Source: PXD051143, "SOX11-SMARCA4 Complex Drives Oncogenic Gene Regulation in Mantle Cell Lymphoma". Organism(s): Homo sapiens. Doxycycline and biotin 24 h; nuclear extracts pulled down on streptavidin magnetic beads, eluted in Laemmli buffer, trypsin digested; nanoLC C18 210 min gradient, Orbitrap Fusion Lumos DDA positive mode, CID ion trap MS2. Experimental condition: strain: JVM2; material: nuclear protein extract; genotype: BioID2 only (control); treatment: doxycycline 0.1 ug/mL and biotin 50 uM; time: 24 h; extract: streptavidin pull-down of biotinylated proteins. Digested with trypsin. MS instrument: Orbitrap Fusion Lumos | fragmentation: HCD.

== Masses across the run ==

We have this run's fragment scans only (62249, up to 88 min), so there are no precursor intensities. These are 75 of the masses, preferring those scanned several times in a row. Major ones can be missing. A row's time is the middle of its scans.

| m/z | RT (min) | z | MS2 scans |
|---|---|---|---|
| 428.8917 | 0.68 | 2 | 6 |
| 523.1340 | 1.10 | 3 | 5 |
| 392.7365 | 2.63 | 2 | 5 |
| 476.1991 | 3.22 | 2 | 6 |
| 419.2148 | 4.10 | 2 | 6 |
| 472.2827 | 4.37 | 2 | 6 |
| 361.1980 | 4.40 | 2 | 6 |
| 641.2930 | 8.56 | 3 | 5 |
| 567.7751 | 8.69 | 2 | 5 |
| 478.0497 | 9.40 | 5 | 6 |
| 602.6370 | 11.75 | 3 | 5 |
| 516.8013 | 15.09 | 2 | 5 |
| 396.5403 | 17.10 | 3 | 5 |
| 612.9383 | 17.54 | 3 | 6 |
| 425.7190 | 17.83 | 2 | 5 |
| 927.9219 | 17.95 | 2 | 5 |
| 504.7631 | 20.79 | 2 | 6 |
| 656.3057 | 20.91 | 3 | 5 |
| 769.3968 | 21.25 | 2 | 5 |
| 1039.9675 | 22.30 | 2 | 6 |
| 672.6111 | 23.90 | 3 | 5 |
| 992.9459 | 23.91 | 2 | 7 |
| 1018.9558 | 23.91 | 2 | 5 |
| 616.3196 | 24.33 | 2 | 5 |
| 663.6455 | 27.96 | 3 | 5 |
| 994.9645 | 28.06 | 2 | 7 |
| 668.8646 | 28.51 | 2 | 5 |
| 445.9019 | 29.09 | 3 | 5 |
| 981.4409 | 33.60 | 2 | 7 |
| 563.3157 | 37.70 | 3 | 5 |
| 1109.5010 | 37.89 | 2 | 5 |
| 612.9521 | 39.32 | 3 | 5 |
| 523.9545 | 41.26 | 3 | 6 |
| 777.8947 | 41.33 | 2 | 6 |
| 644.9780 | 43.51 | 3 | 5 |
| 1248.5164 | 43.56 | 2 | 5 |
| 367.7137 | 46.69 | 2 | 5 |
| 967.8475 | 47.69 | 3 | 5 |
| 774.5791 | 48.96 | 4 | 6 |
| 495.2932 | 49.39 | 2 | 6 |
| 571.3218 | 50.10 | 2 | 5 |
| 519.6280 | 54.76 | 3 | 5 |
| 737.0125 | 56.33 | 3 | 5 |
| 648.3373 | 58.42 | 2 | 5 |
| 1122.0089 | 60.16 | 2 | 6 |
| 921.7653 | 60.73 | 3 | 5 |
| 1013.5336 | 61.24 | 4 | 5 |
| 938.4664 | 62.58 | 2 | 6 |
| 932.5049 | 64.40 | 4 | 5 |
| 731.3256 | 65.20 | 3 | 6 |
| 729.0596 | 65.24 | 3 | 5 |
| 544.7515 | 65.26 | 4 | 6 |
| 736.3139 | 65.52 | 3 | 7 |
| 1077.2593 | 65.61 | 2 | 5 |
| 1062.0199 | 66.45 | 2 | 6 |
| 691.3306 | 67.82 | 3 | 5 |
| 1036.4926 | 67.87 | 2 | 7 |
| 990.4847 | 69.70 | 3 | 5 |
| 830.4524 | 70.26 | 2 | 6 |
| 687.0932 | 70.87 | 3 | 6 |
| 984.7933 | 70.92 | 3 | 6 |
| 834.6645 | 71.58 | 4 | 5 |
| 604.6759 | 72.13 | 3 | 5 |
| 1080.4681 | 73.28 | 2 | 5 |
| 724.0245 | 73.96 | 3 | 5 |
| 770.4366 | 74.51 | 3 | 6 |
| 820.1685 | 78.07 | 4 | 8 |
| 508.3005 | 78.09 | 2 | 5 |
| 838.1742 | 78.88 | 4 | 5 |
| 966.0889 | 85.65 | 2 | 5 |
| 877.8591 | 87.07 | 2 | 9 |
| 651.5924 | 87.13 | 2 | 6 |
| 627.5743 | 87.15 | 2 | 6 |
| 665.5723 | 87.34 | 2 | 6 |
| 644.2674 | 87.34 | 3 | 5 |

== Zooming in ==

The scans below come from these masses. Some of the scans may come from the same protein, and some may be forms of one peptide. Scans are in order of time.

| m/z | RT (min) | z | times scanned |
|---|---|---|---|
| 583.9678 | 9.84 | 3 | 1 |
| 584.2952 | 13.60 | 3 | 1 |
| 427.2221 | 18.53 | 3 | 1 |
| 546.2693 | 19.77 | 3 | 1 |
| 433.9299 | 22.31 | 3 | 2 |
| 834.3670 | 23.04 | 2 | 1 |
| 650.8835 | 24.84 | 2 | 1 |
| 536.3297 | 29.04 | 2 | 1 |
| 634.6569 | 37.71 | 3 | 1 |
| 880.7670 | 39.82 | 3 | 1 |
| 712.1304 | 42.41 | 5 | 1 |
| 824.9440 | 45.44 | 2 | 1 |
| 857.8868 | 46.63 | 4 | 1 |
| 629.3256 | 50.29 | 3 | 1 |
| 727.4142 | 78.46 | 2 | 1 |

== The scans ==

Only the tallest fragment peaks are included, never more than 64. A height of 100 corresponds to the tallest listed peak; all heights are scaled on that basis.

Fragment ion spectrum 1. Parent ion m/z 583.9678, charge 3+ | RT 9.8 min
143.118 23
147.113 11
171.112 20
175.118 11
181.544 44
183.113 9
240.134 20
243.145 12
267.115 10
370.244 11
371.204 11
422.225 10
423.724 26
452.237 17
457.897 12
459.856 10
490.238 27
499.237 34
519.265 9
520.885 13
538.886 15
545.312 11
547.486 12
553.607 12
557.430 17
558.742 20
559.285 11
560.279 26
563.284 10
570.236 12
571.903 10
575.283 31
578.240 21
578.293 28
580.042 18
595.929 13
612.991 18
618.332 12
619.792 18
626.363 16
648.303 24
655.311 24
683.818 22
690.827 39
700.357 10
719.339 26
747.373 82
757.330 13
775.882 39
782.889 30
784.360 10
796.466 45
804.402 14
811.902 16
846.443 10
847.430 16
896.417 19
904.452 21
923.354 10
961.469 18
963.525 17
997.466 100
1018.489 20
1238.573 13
Potential peptides:
1. K(+57.02)ALAAGGYDVEKNNSR (65%)
2. (+57.02)-KALAAGGYDVEKNNSR (10%)
The doubt is over which residue is modified.
Protein: Histone H1.5 (H1-5, P16401), if the peptide is right
Assignments (best match):
143.118 23 none
147.113 11 none
171.112 20 none
175.118 11 y1
181.544 44 none
183.113 9 none
240.134 20 b2-NH3
243.145 12 none
267.115 10 none
370.244 11 b3
371.204 11 none
422.225 10 none
423.724 26 y7(2+)
452.237 17 none
457.897 12 none
459.856 10 none
490.238 27 y4
499.237 34 none
519.265 9 none
520.885 13 none
538.886 15 none
545.312 11 none
547.486 12 none
553.607 12 none
557.430 17 none
558.742 20 none
559.285 11 none
560.279 26 none
563.284 10 none
570.236 12 none
571.903 10 none
575.283 31 none
578.240 21 none
578.293 28 precursor-NH3(3+)
580.042 18 none
595.929 13 none
612.991 18 none
618.332 12 y5
619.792 18 y11(2+)
626.363 16 b7
648.303 24 none
655.311 24 y12(2+)
683.818 22 none
690.827 39 y13(2+)
700.357 10 none
719.339 26 none
747.373 82 y6
757.330 13 none
775.882 39 none
782.889 30 y15(2+)
784.360 10 none
796.466 45 none
804.402 14 none
811.902 16 none
846.443 10 y7
847.430 16 none
896.417 19 none
904.452 21 b9
923.354 10 none
961.469 18 y8
963.525 17 none
997.466 100 none
1018.489 20 none
1238.573 13 y11

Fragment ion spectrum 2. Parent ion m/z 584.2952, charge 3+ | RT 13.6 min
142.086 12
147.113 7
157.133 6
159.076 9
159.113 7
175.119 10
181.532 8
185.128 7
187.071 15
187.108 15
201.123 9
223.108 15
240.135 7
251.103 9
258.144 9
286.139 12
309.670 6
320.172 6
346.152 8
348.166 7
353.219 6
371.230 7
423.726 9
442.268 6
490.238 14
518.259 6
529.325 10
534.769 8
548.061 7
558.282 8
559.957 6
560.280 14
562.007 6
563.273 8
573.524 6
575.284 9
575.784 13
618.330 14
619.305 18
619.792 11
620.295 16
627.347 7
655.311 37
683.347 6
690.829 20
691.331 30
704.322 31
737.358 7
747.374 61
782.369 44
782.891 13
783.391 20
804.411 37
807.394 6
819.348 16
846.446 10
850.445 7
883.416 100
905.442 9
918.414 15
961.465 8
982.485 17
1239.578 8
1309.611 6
Potential peptides:
1. K(+58.01)ALAAGGYDVEKNNSR (75%)
Protein: Histone H1.5 (H1-5, P16401), if the peptide is right
Assignments:
142.086 12 none
147.113 7 none
157.133 6 none
159.076 9 none
159.113 7 a1
175.119 10 y1
181.532 8 none
185.128 7 none
187.071 15 none
187.108 15 none
201.123 9 none
223.108 15 none
240.135 7 b2-H2O
251.103 9 none
258.144 9 b2
286.139 12 none
309.670 6 y5(2+)
320.172 6 none
346.152 8 none
348.166 7 none
353.219 6 b3-H2O
371.230 7 b3
423.726 9 y7(2+)
442.268 6 b4
490.238 14 y4
518.259 6 none
529.325 10 none
534.769 8 none
548.061 7 none
558.282 8 none
559.957 6 none
560.280 14 none
562.007 6 none
563.273 8 none
573.524 6 none
575.284 9 none
575.784 13 none
618.330 14 y5
619.305 18 none
619.792 11 y11(2+)
620.295 16 y11(2+) M+1
627.347 7 b7
655.311 37 y12(2+)
683.347 6 none
690.829 20 y13(2+)
691.331 30 y13(2+) M+1
704.322 31 none
737.358 7 none
747.374 61 y6
782.369 44 none
782.891 13 y15(2+)
783.391 20 y15(2+) M+1
804.411 37 none
807.394 6 none
819.348 16 none
846.446 10 y7
850.445 7 none
883.416 100 none
905.442 9 b9
918.414 15 none
961.465 8 y8
982.485 17 none
1239.578 8 none
1309.611 6 y12

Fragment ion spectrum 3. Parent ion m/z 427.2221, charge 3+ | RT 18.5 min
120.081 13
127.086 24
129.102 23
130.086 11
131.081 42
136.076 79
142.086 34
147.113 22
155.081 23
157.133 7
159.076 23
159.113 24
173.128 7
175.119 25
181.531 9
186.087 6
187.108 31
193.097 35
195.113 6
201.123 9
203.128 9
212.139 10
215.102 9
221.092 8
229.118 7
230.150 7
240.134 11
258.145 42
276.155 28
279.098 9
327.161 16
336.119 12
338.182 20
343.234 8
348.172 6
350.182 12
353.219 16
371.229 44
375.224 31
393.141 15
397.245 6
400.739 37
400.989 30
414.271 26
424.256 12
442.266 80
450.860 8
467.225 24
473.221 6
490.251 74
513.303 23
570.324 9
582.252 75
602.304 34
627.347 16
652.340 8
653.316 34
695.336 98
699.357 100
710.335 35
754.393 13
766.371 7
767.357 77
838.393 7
Potential peptides:
1. K(+58.01)ALAAGGYDVEK (75%)
Protein: Histone H1.5 (H1-5, P16401), if the peptide is right
Assignments:
120.081 13 none
127.086 24 none
129.102 23 y1-H2O
130.086 11 y1-NH3
131.081 42 none
136.076 79 immonium Y
142.086 34 none
147.113 22 y1
155.081 23 none
157.133 7 none
159.076 23 none
159.113 24 a1
173.128 7 none
175.119 25 none
181.531 9 none
186.087 6 int. AGG
187.108 31 int. DV-CO
193.097 35 int. GY-CO
195.113 6 none
201.123 9 int. VE-CO
203.128 9 none
212.139 10 none
215.102 9 int. DV
221.092 8 int. GY
229.118 7 int. VE
230.150 7 a2
240.134 11 b2-H2O
258.145 42 b2
276.155 28 y2
279.098 9 int. YD
327.161 16 y5(2+)
336.119 12 int. GYD
338.182 20 none
343.234 8 a3
348.172 6 none
350.182 12 none
353.219 16 b3-H2O
371.229 44 b3
375.224 31 y3
393.141 15 int. GGYD
397.245 6 none
400.739 37 none
400.989 30 none
414.271 26 a4
424.256 12 b4-H2O
442.266 80 b4
450.860 8 none
467.225 24 none
473.221 6 y4-NH3
490.251 74 y4
513.303 23 b5
570.324 9 b6
582.252 75 none
602.304 34 none
627.347 16 b7
652.340 8 none
653.316 34 y5
695.336 98 none
699.357 100 none
710.335 35 y6
754.393 13 none
766.371 7 none
767.357 77 y7
838.393 7 y8

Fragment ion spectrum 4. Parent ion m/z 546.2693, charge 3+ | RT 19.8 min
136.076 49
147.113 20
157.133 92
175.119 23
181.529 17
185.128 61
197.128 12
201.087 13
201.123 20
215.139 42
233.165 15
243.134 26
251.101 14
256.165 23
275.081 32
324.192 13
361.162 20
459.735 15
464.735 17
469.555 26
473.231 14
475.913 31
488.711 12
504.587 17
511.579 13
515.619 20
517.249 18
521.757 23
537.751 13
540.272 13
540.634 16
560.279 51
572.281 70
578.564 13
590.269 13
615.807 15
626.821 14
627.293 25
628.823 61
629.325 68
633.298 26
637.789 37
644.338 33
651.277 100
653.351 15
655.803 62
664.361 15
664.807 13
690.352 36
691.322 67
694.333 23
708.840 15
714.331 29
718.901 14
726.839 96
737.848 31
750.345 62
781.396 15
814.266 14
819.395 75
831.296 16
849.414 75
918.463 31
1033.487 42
Potential peptides: no confident match

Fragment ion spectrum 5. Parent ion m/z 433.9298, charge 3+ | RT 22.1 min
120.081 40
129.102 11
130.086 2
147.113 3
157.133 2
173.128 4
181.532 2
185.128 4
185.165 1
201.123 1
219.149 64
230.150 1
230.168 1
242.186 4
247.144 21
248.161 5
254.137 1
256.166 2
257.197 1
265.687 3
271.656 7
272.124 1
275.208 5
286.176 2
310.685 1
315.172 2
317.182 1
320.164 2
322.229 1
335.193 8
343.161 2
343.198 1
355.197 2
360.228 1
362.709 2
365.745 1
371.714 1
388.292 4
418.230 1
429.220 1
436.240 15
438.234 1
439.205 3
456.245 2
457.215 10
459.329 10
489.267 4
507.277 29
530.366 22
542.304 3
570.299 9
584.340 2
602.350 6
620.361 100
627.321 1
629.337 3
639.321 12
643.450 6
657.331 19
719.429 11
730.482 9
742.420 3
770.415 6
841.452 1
Potential peptides:
1. ERNGLSLAALKK (99%)
Protein: Histone H1.5 (H1-5, P16401)
Assignments:
120.081 40 none
129.102 11 y1-H2O
130.086 2 y1-NH3
147.113 3 y1
157.133 2 none
173.128 4 none
181.532 2 none
185.128 4 none
185.165 1 none
201.123 1 none
219.149 64 none
230.150 1 none
230.168 1 y4(2+)
242.186 4 none
247.144 21 none
248.161 5 none
254.137 1 none
256.166 2 int. LAA
257.197 1 y2-H2O
265.687 3 y5(2+)
271.656 7 none
272.124 1 none
275.208 5 y2
286.176 2 none
310.685 1 none
315.172 2 none
317.182 1 none
320.164 2 b6-H2O(2+)
322.229 1 y6(2+)
335.193 8 none
343.161 2 none
343.198 1 int. SLAA
355.197 2 none
360.228 1 none
362.709 2 none
365.745 1 y7(2+)
371.714 1 none
388.292 4 y3
418.230 1 none
429.220 1 a4
436.240 15 none
438.234 1 none
439.205 3 b4-H2O
456.245 2 none
457.215 10 b4
459.329 10 y4
489.267 4 none
507.277 29 none
530.366 22 y5
542.304 3 a5
570.299 9 b5
584.340 2 none
602.350 6 none
620.361 100 none
627.321 1 none
629.337 3 a6
639.321 12 b6-H2O
643.450 6 y6
657.331 19 b6
719.429 11 none
730.482 9 y7
742.420 3 a7
770.415 6 b7
841.452 1 b8
Likely co-fragmented peptide: FVIATSTK, 2+, precursor 433.75. Ions: b2 247.14; y2 248.16; y3 335.19; b3 360.23; y4 436.24; y5 507.28; y6 620.36; y7 719.43

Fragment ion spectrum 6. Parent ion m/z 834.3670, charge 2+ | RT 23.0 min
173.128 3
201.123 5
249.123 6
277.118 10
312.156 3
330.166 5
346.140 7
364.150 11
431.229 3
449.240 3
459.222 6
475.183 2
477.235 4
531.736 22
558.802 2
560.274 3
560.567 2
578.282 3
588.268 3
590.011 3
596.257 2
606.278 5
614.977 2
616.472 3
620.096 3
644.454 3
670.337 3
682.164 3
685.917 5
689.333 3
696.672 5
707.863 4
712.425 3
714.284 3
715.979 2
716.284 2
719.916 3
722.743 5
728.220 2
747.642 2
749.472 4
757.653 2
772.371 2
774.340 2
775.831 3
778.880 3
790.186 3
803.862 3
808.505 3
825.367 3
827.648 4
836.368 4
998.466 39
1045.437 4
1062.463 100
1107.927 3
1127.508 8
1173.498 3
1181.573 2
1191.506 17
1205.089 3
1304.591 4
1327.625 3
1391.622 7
Potential peptides:
1. FESLEPEM(+15.99)NNQASR (90%)
Protein: Spectrin beta chain, non-erythrocytic 1 (SPTBN1, Q01082)
Assignments:
173.128 3 int. SL-CO
201.123 5 int. SL
249.123 6 a2
277.118 10 b2
312.156 3 int. ESL-H2O
330.166 5 int. ESL
346.140 7 b3-H2O
364.150 11 b3
431.229 3 none
449.240 3 a4
459.222 6 b4-H2O
475.183 2 none
477.235 4 b4
531.736 22 y9(2+)
558.802 2 none
560.274 3 none
560.567 2 none
578.282 3 a5
588.268 3 b5-H2O
590.011 3 none
596.257 2 y10(2+)
606.278 5 b5
614.977 2 none
616.472 3 none
620.096 3 none
644.454 3 none
670.337 3 none
682.164 3 none
685.917 5 none
689.333 3 y6
696.672 5 none
707.863 4 none
712.425 3 none
714.284 3 none
715.979 2 none
716.284 2 none
719.916 3 none
722.743 5 none
728.220 2 none
747.642 2 none
749.472 4 none
757.653 2 none
772.371 2 y7-CH4SO
774.340 2 none
775.831 3 none
778.880 3 none
790.186 3 none
803.862 3 none
808.505 3 none
825.367 3 precursor-H2O(2+)
827.648 4 none
836.368 4 y7
998.466 39 y9-CH4SO
1045.437 4 y9-NH3
1062.463 100 y9
1107.927 3 none
1127.508 8 y10-CH4SO
1173.498 3 y10-H2O
1181.573 2 none
1191.506 17 y10
1205.089 3 none
1304.591 4 y11
1327.625 3 y12-CH4SO
1391.622 7 y12

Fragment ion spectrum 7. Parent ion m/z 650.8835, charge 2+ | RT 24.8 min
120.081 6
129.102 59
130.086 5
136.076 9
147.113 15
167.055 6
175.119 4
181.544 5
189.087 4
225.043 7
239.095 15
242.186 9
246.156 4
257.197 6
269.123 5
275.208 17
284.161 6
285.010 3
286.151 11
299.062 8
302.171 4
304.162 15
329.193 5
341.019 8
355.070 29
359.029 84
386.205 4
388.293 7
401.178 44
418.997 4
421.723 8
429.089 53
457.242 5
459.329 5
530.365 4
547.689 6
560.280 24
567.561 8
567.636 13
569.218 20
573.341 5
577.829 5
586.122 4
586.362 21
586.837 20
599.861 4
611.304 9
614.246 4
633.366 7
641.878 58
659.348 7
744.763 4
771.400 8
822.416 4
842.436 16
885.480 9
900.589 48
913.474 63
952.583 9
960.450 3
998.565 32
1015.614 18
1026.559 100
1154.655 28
Compared with scan 5, the neutral mass is about 0.98 Da heavier. Shared peaks include that scan's y1, y2, y3, y4 and y5. Shifted by that mass: scan 5's b7 to 771.40, b8 to 842.44.
Potential peptides:
1. ERN(+0.98)GLSLAALKK (99%)
Protein: Histone H1.5 (H1-5, P16401)
Assignments:
120.081 6 none
129.102 59 y1-H2O
130.086 5 y1-NH3
136.076 9 none
147.113 15 y1
167.055 6 none
175.119 4 none
181.544 5 none
189.087 4 none
225.043 7 none
239.095 15 none
242.186 9 int. LK
246.156 4 none
257.197 6 y2-H2O
269.123 5 b2-NH3
275.208 17 y2
284.161 6 none
285.010 3 none
286.151 11 b2
299.062 8 none
302.171 4 none
304.162 15 none
329.193 5 none
341.019 8 none
355.070 29 none
359.029 84 none
386.205 4 b7(2+)
388.293 7 y3
401.178 44 b3
418.997 4 none
421.723 8 b8(2+)
429.089 53 none
457.242 5 b9(2+)
459.329 5 y4
530.365 4 y5
547.689 6 none
560.280 24 none
567.561 8 none
567.636 13 none
569.218 20 none
573.341 5 none
577.829 5 b11(2+)
586.122 4 none
586.362 21 y11(2+)
586.837 20 none
599.861 4 none
611.304 9 none
614.246 4 none
633.366 7 none
641.878 58 precursor-H2O(2+)
659.348 7 none
744.763 4 none
771.400 8 b7
822.416 4 none
842.436 16 b8
885.480 9 a9
900.589 48 y9
913.474 63 b9
952.583 9 none
960.450 3 none
998.565 32 a10
1015.614 18 y10
1026.559 100 b10
1154.655 28 b11

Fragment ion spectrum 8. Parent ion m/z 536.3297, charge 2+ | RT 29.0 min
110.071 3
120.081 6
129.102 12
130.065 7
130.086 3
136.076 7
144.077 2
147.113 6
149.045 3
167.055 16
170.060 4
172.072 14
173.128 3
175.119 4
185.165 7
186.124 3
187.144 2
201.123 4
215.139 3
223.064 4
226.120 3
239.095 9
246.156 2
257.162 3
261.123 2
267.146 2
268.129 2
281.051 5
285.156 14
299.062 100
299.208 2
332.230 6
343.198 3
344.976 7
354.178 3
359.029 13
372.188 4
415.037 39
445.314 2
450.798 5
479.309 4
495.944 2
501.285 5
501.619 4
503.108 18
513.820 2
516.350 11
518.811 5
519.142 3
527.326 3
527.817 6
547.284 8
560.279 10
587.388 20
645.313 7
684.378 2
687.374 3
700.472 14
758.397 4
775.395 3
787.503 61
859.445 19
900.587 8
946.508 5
Potential peptides:
1. NGLSLAALK(+57.02)K (90%)
Protein: Histone H1.5 (H1-5, P16401)
Assignments:
110.071 3 none
120.081 6 none
129.102 12 y1-H2O
130.065 7 none
130.086 3 y1-NH3
136.076 7 none
144.077 2 a2
147.113 6 y1
149.045 3 none
167.055 16 none
170.060 4 none
172.072 14 b2
173.128 3 none
175.119 4 none
185.165 7 none
186.124 3 none
187.144 2 none
201.123 4 none
215.139 3 none
223.064 4 none
226.120 3 none
239.095 9 none
246.156 2 none
257.162 3 a3
261.123 2 none
267.146 2 b3-H2O
268.129 2 b3-NH3
281.051 5 none
285.156 14 b3
299.062 100 none
299.208 2 none
332.230 6 y2
343.198 3 int. SLAA
344.976 7 none
354.178 3 b4-H2O
359.029 13 none
372.188 4 b4
415.037 39 none
445.314 2 y3
450.798 5 y8(2+)
479.309 4 y9(2+)
495.944 2 none
501.285 5 none
501.619 4 none
503.108 18 none
513.820 2 none
516.350 11 y4
518.811 5 none
519.142 3 none
527.326 3 precursor-H2O(2+)
527.817 6 precursor-NH3(2+)
547.284 8 none
560.279 10 none
587.388 20 y5
645.313 7 none
684.378 2 none
687.374 3 none
700.472 14 y6
758.397 4 none
775.395 3 none
787.503 61 y7
859.445 19 none
900.587 8 y8
946.508 5 none

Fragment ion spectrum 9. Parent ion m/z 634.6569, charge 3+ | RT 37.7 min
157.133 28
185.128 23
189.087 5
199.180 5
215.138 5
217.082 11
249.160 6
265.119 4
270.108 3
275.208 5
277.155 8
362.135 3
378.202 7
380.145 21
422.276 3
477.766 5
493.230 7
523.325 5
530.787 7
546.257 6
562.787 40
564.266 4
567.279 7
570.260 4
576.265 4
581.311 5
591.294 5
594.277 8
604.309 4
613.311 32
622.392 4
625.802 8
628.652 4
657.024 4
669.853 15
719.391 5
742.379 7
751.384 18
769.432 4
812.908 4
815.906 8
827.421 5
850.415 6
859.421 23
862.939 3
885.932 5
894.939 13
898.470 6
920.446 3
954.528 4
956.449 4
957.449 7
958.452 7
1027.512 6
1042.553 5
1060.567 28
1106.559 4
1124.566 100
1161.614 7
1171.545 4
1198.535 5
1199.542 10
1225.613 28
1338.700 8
Potential peptides:
1. LASEYLTPEEM(+15.99)VTFKK (99%)
Protein: U4/U6.U5 tri-snRNP-associated protein 1 (SART1, O43290)
Assignments:
157.133 28 a2
185.128 23 b2
189.087 5 int. SE-CO
199.180 5 none
215.138 5 int. LT
217.082 11 int. SE
249.160 6 int. YL-CO
265.119 4 none
270.108 3 none
275.208 5 y2
277.155 8 int. YL
362.135 3 int. SEY-H2O
378.202 7 int. YLT
380.145 21 int. SEY
422.276 3 y3
477.766 5 none
493.230 7 int. SEYL
523.325 5 y4
530.787 7 y9-CH4SO(2+)
546.257 6 b5-H2O
562.787 40 y9(2+)
564.266 4 b5
567.279 7 none
570.260 4 none
576.265 4 none
581.311 5 y10-CH4SO(2+)
591.294 5 none
594.277 8 none
604.309 4 y10-H2O(2+)
613.311 32 y10(2+)
622.392 4 y5
625.802 8 none
628.652 4 precursor-H2O(3+)
657.024 4 none
669.853 15 y11(2+)
719.391 5 none
742.379 7 y12-H2O(2+)
751.384 18 y12(2+)
769.432 4 y6
812.908 4 none
815.906 8 y13(2+)
827.421 5 y14-CH4SO(2+)
850.415 6 y14-H2O(2+)
859.421 23 y14(2+)
862.939 3 y15-CH4SO(2+)
885.932 5 y15-H2O(2+)
894.939 13 y15(2+)
898.470 6 y7
920.446 3 none
954.528 4 none
956.449 4 none
957.449 7 none
958.452 7 none
1027.512 6 y8
1042.553 5 none
1060.567 28 y9-CH4SO
1106.559 4 y9-H2O
1124.566 100 y9
1161.614 7 y10-CH4SO
1171.545 4 none
1198.535 5 none
1199.542 10 none
1225.613 28 y10
1338.700 8 y11

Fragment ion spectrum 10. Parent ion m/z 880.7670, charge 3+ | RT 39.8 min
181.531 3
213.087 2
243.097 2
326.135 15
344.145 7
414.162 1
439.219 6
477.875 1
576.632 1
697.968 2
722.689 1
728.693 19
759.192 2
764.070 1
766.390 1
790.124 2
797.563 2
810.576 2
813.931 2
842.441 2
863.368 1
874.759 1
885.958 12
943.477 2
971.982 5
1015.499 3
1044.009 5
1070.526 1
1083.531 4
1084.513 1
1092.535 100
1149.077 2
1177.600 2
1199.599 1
Potential peptides:
1. (+42.01)-AETLPGSGDSGPGTASLGPGVAETGTRR (90%)
Protein: Scaffold attachment factor B2 (SAFB2, Q14151)
Assignments:
181.531 3 none
213.087 2 none
243.097 2 b2
326.135 15 b3-H2O
344.145 7 b3
414.162 1 int. PGSGD
439.219 6 b4-H2O
477.875 1 none
576.632 1 none
697.968 2 none
722.689 1 none
728.693 19 none
759.192 2 none
764.070 1 none
766.390 1 y25(3+)
790.124 2 none
797.563 2 none
810.576 2 none
813.931 2 y17(2+)
842.441 2 y18(2+)
863.368 1 none
874.759 1 precursor-H2O(3+)
885.958 12 y19(2+)
943.477 2 y20(2+)
971.982 5 y21(2+)
1015.499 3 y22(2+)
1044.009 5 y23(2+)
1070.526 1 none
1083.531 4 y24-H2O(2+)
1084.513 1 none
1092.535 100 y24(2+)
1149.077 2 y25(2+)
1177.600 2 none
1199.599 1 y26(2+)

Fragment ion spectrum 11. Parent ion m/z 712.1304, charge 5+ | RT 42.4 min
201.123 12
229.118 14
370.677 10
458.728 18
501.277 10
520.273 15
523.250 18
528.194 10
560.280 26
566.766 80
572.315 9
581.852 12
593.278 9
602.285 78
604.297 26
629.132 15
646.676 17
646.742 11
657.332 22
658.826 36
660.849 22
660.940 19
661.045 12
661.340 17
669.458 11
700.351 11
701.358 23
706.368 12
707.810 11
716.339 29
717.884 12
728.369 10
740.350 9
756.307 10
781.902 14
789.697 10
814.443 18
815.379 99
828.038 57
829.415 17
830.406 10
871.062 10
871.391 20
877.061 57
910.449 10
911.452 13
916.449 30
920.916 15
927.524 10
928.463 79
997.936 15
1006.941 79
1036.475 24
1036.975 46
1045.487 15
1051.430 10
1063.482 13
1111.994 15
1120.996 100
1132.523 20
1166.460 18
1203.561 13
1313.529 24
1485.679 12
Potential peptides:
1. KLAEEEDLFDSAHPEEGDLDLASESTAHAQSSK (99%)
Protein: Scaffold attachment factor B2 (SAFB2, Q14151) (or a close relative)
Assignments:
201.123 12 int. DL-CO
229.118 14 int. DL
370.677 10 none
458.728 18 y9(2+)
501.277 10 none
520.273 15 y5
523.250 18 y10(2+)
528.194 10 int. PEEGD
560.280 26 none
566.766 80 y11(2+)
572.315 9 none
581.852 12 none
593.278 9 y12-H2O(2+)
602.285 78 y12(2+)
604.297 26 none
629.132 15 none
646.676 17 none
646.742 11 none
657.332 22 y6
658.826 36 y13(2+)
660.849 22 none
660.940 19 none
661.045 12 none
661.340 17 none
669.458 11 none
700.351 11 b6
701.358 23 none
706.368 12 none
707.810 11 none
716.339 29 y14(2+)
717.884 12 none
728.369 10 y7
740.350 9 none
756.307 10 none
781.902 14 none
789.697 10 y23(3+)
814.443 18 none
815.379 99 b7
828.038 57 y24(3+)
829.415 17 y8
830.406 10 none
871.062 10 none
871.391 20 none
877.061 57 y25(3+)
910.449 10 b8-H2O
911.452 13 none
916.449 30 y9
920.916 15 b16(2+)
927.524 10 none
928.463 79 b8
997.936 15 b18-H2O(2+)
1006.941 79 b18(2+)
1036.475 24 y20(2+)
1036.975 46 y20(2+) M+1
1045.487 15 y10
1051.430 10 none
1063.482 13 b19(2+)
1111.994 15 b20-H2O(2+)
1120.996 100 b20(2+)
1132.523 20 y11
1166.460 18 none
1203.561 13 y12
1313.529 24 none
1485.679 12 b13
Likely co-fragmented peptide: REPYGHLGPAELLEASPAAR, 3+, precursor 712.04. Ions: y5 501.28; y6 572.32; y7 701.36; b6 740.35; y8 814.44; y9 927.52

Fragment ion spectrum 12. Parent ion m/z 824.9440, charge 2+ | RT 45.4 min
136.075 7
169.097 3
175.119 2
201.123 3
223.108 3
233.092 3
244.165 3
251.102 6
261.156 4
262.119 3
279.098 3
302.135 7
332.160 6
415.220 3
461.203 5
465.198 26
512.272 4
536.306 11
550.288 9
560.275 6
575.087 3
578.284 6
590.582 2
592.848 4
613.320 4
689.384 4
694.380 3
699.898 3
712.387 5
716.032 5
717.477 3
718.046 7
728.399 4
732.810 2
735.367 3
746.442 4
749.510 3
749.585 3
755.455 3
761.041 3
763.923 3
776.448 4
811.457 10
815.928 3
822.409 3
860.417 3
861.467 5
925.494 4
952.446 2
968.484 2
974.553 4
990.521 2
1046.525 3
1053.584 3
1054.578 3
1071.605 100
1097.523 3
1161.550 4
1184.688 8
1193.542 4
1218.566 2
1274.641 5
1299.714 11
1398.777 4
Potential peptides:
1. YSVDIPLDK(+58.01)TVVNK (65%)
Protein: Large ribosomal subunit protein eL27 (RPL27, P61353), if the peptide is right
Assignments:
136.075 7 immonium Y
169.097 3 none
175.119 2 none
201.123 3 int. TV
223.108 3 a2
233.092 3 b2-H2O
244.165 3 none
251.102 6 b2
261.156 4 y2
262.119 3 none
279.098 3 none
302.135 7 int. DK(+58.01)
332.160 6 b3-H2O
415.220 3 int. LDK(+58.01)
461.203 5 none
465.198 26 b4
512.272 4 int. PLDK(+58.01)
536.306 11 y9(2+)
550.288 9 a5
560.275 6 b5-H2O
575.087 3 none
578.284 6 b5
590.582 2 none
592.848 4 y10(2+)
613.320 4 int. PLDK(+58.01)T
689.384 4 none
694.380 3 none
699.898 3 y12(2+)
712.387 5 int. PLDK(+58.01)TV
716.032 5 none
717.477 3 none
718.046 7 none
728.399 4 none
732.810 2 none
735.367 3 none
746.442 4 y6
749.510 3 none
749.585 3 none
755.455 3 none
761.041 3 none
763.923 3 none
776.448 4 none
811.457 10 none
815.928 3 none
822.409 3 none
860.417 3 none
861.467 5 y7
925.494 4 none
952.446 2 none
968.484 2 none
974.553 4 y8
990.521 2 none
1046.525 3 none
1053.584 3 none
1054.578 3 y9-NH3
1071.605 100 y9
1097.523 3 none
1161.550 4 none
1184.688 8 y10
1193.542 4 none
1218.566 2 none
1274.641 5 none
1299.714 11 y11
1398.777 4 y12

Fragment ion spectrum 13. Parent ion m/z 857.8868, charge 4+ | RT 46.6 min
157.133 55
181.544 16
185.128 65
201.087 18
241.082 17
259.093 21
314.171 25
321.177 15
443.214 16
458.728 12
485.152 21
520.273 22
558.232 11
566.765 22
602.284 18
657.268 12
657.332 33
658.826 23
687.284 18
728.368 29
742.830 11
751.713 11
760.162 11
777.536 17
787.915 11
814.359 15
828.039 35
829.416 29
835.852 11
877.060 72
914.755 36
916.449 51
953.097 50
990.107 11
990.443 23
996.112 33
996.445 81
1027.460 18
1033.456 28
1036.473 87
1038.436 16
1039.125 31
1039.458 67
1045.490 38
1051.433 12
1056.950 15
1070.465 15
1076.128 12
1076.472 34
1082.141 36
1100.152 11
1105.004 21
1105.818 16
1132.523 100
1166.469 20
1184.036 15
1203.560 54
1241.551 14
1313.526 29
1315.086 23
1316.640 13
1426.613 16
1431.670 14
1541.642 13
Against scan 11, the neutral mass is about 128.10 Da lighter. Recurring here: that scan's y11, y11(2+), y12, y12(2+), y13(2+), y20(2+), y24(3+) and y25(3+). Shifted by that mass, divided by the ion's charge: that scan's b7 to 687.28 (b6 here), b20(2+) to 1056.95 (b19(2+) here).
Potential peptides:
1. LAEEEDLFDSAHPEEGDLDLASESTAHAQSSK (99%)
Protein: Scaffold attachment factor B2 (SAFB2, Q14151) (or a close relative)
Assignments:
157.133 55 a2
181.544 16 none
185.128 65 b2
201.087 18 int. AE
241.082 17 int. EE-H2O
259.093 21 int. EE
314.171 25 b3
321.177 15 y3
443.214 16 b4
458.728 12 y9(2+)
485.152 21 none
520.273 22 y5
558.232 11 none
566.765 22 y11(2+)
602.284 18 y12(2+)
657.268 12 none
657.332 33 y6
658.826 23 y13(2+)
687.284 18 b6
728.368 29 y7
742.830 11 none
751.713 11 none
760.162 11 none
777.536 17 none
787.915 11 none
814.359 15 none
828.039 35 y24(3+)
829.416 29 y8
835.852 11 none
877.060 72 y25(3+)
914.755 36 y26(3+)
916.449 51 y9
953.097 50 y27(3+)
990.107 11 none
990.443 23 none
996.112 33 y28(3+)
996.445 81 y28(3+) M+1
1027.460 18 none
1033.456 28 none
1036.473 87 y20(2+)
1038.436 16 none
1039.125 31 y29(3+)
1039.458 67 y29(3+) M+1
1045.490 38 y10
1051.433 12 none
1056.950 15 b19(2+)
1070.465 15 none
1076.128 12 none
1076.472 34 none
1082.141 36 y30(3+)
1100.152 11 none
1105.004 21 y21(2+)
1105.818 16 y31(3+)
1132.523 100 y11
1166.469 20 none
1184.036 15 y23(2+)
1203.560 54 y12
1241.551 14 y24(2+)
1313.526 29 none
1315.086 23 y25(2+)
1316.640 13 y13
1426.613 16 none
1431.670 14 y14
1541.642 13 none

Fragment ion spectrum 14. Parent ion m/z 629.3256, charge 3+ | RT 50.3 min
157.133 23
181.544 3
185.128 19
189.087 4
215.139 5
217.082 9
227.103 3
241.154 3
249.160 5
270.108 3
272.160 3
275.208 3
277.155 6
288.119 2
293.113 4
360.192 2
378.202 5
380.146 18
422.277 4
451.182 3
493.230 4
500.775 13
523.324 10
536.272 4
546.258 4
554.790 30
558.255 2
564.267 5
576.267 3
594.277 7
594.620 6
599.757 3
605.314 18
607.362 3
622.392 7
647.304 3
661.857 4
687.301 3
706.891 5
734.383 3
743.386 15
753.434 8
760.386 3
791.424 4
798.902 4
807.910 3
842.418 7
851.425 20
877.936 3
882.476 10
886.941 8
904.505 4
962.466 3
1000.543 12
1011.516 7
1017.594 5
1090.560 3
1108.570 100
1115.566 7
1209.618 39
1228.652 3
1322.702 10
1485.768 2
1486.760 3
Relative to scan 9, this peptide measures about 15.99 Da lighter. Recurring here: that scan's b2, b5, y2, y3, y4 and y5. Shifted by that mass, divided by the ion's charge: scan 9's y6 to 753.43, y7 to 882.48, y8 to 1011.52, y9 to 1108.57, y9(2+) to 554.79.
Potential peptides:
1. LASEYLTPEEMVTFKK (99%)
Protein: U4/U6.U5 tri-snRNP-associated protein 1 (SART1, O43290)
Assignments:
157.133 23 a2
181.544 3 none
185.128 19 b2
189.087 4 int. SE-CO
215.139 5 int. LT
217.082 9 int. SE
227.103 3 int. PE
241.154 3 none
249.160 5 int. YL-CO
270.108 3 int. ASE-H2O
272.160 3 b3
275.208 3 y2
277.155 6 int. YL
288.119 2 int. ASE
293.113 4 int. EY
360.192 2 int. YLT-H2O
378.202 5 int. YLT
380.146 18 int. SEY
422.277 4 y3
451.182 3 int. ASEY
493.230 4 int. SEYL
500.775 13 none
523.324 10 y4
536.272 4 a5
546.258 4 b5-H2O
554.790 30 y9(2+)
558.255 2 none
564.267 5 b5
576.267 3 none
594.277 7 none
594.620 6 none
599.757 3 none
605.314 18 y10(2+)
607.362 3 none
622.392 7 y5
647.304 3 none
661.857 4 y11(2+)
687.301 3 int. PEEMVT
706.891 5 none
734.383 3 y12-H2O(2+)
743.386 15 y12(2+)
753.434 8 y6
760.386 3 b7-H2O
791.424 4 none
798.902 4 y13-H2O(2+)
807.910 3 y13(2+)
842.418 7 y14-H2O(2+)
851.425 20 y14(2+)
877.936 3 y15-H2O(2+)
882.476 10 y7
886.941 8 y15(2+)
904.505 4 none
962.466 3 none
1000.543 12 none
1011.516 7 y8
1017.594 5 none
1090.560 3 y9-H2O
1108.570 100 y9
1115.566 7 none
1209.618 39 y10
1228.652 3 none
1322.702 10 y11
1485.768 2 y12
1486.760 3 y12 M+1

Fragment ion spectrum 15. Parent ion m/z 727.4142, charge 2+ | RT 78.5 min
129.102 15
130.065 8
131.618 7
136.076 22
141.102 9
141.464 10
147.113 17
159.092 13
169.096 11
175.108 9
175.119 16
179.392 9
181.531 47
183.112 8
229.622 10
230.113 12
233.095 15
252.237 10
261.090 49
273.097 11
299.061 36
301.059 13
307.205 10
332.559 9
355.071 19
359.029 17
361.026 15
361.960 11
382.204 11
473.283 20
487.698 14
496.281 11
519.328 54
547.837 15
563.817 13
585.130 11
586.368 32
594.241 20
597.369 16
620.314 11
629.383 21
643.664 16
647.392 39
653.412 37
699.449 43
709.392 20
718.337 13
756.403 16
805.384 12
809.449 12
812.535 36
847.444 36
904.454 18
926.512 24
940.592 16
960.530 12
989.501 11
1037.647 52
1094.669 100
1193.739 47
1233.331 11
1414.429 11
Potential peptides:
1. MEVGPQLLLQAVR (99%)
Protein: Structure-specific endonuclease subunit SLX4 (SLX4, Q8IY92)
Assignments:
129.102 15 none
130.065 8 none
131.618 7 none
136.076 22 none
141.102 9 none
141.464 10 none
147.113 17 none
159.092 13 none
169.096 11 none
175.108 9 none
175.119 16 y1
179.392 9 none
181.531 47 none
183.112 8 none
229.622 10 none
230.113 12 none
233.095 15 a2
252.237 10 none
261.090 49 b2
273.097 11 none
299.061 36 none
301.059 13 none
307.205 10 none
332.559 9 none
355.071 19 none
359.029 17 none
361.026 15 none
361.960 11 none
382.204 11 none
473.283 20 y4
487.698 14 none
496.281 11 none
519.328 54 y9(2+)
547.837 15 y10(2+)
563.817 13 none
585.130 11 none
586.368 32 y5
594.241 20 none
597.369 16 y11(2+)
620.314 11 none
629.383 21 none
643.664 16 none
647.392 39 none
653.412 37 none
699.449 43 y6
709.392 20 none
718.337 13 none
756.403 16 none
805.384 12 none
809.449 12 none
812.535 36 y7
847.444 36 none
904.454 18 none
926.512 24 none
940.592 16 y8
960.530 12 none
989.501 11 none
1037.647 52 y9
1094.669 100 y10
1193.739 47 y11
1233.331 11 none
1414.429 11 none

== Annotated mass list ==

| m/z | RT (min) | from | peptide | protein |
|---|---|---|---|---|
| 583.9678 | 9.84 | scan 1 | K(+57.02)ALAAGGYDVEKNNSR (uncertain) | H1-5, if the peptide is right |
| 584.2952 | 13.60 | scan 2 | K(+58.01)ALAAGGYDVEKNNSR (uncertain) | H1-5, if the peptide is right |
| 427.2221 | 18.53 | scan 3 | K(+58.01)ALAAGGYDVEK (uncertain) | H1-5, if the peptide is right |
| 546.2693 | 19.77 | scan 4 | unlabelled | - |
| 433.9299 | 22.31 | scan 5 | ERNGLSLAALKK | H1-5 |
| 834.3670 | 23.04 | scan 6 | FESLEPEM(+15.99)NNQASR | SPTBN1 |
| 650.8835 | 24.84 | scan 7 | ERN(+0.98)GLSLAALKK | H1-5 |
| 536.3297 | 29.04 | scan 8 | NGLSLAALK(+57.02)K | H1-5 |
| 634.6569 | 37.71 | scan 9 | LASEYLTPEEM(+15.99)VTFKK | SART1 |
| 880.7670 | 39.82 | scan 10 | (+42.01)-AETLPGSGDSGPGTASLGPGVAETGTRR | SAFB2 |
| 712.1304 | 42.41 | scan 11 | KLAEEEDLFDSAHPEEGDLDLASESTAHAQSSK | SAFB2 (or a close relative) |
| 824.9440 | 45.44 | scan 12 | YSVDIPLDK(+58.01)TVVNK (uncertain) | RPL27, if the peptide is right |
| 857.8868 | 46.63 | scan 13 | LAEEEDLFDSAHPEEGDLDLASESTAHAQSSK | SAFB2 (or a close relative) |
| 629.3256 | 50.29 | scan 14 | LASEYLTPEEMVTFKK | SART1 |
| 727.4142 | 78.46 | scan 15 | MEVGPQLLLQAVR | SLX4 |

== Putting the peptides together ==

- Scans 5, 7 and 8: 2 peptides of Histone H1.5 (H1-5, P16401). These scans cover residues 56-67 of its 226 residues. Scans 1, 2 and 3 may belong here too.
- Scans 10, 11 and 13: 3 peptides of Scaffold attachment factor B2 (SAFB2, Q14151). These scans cover residues 2-29 and 252-284 of its 953 residues. 2 of the peptides could also come from a close relative.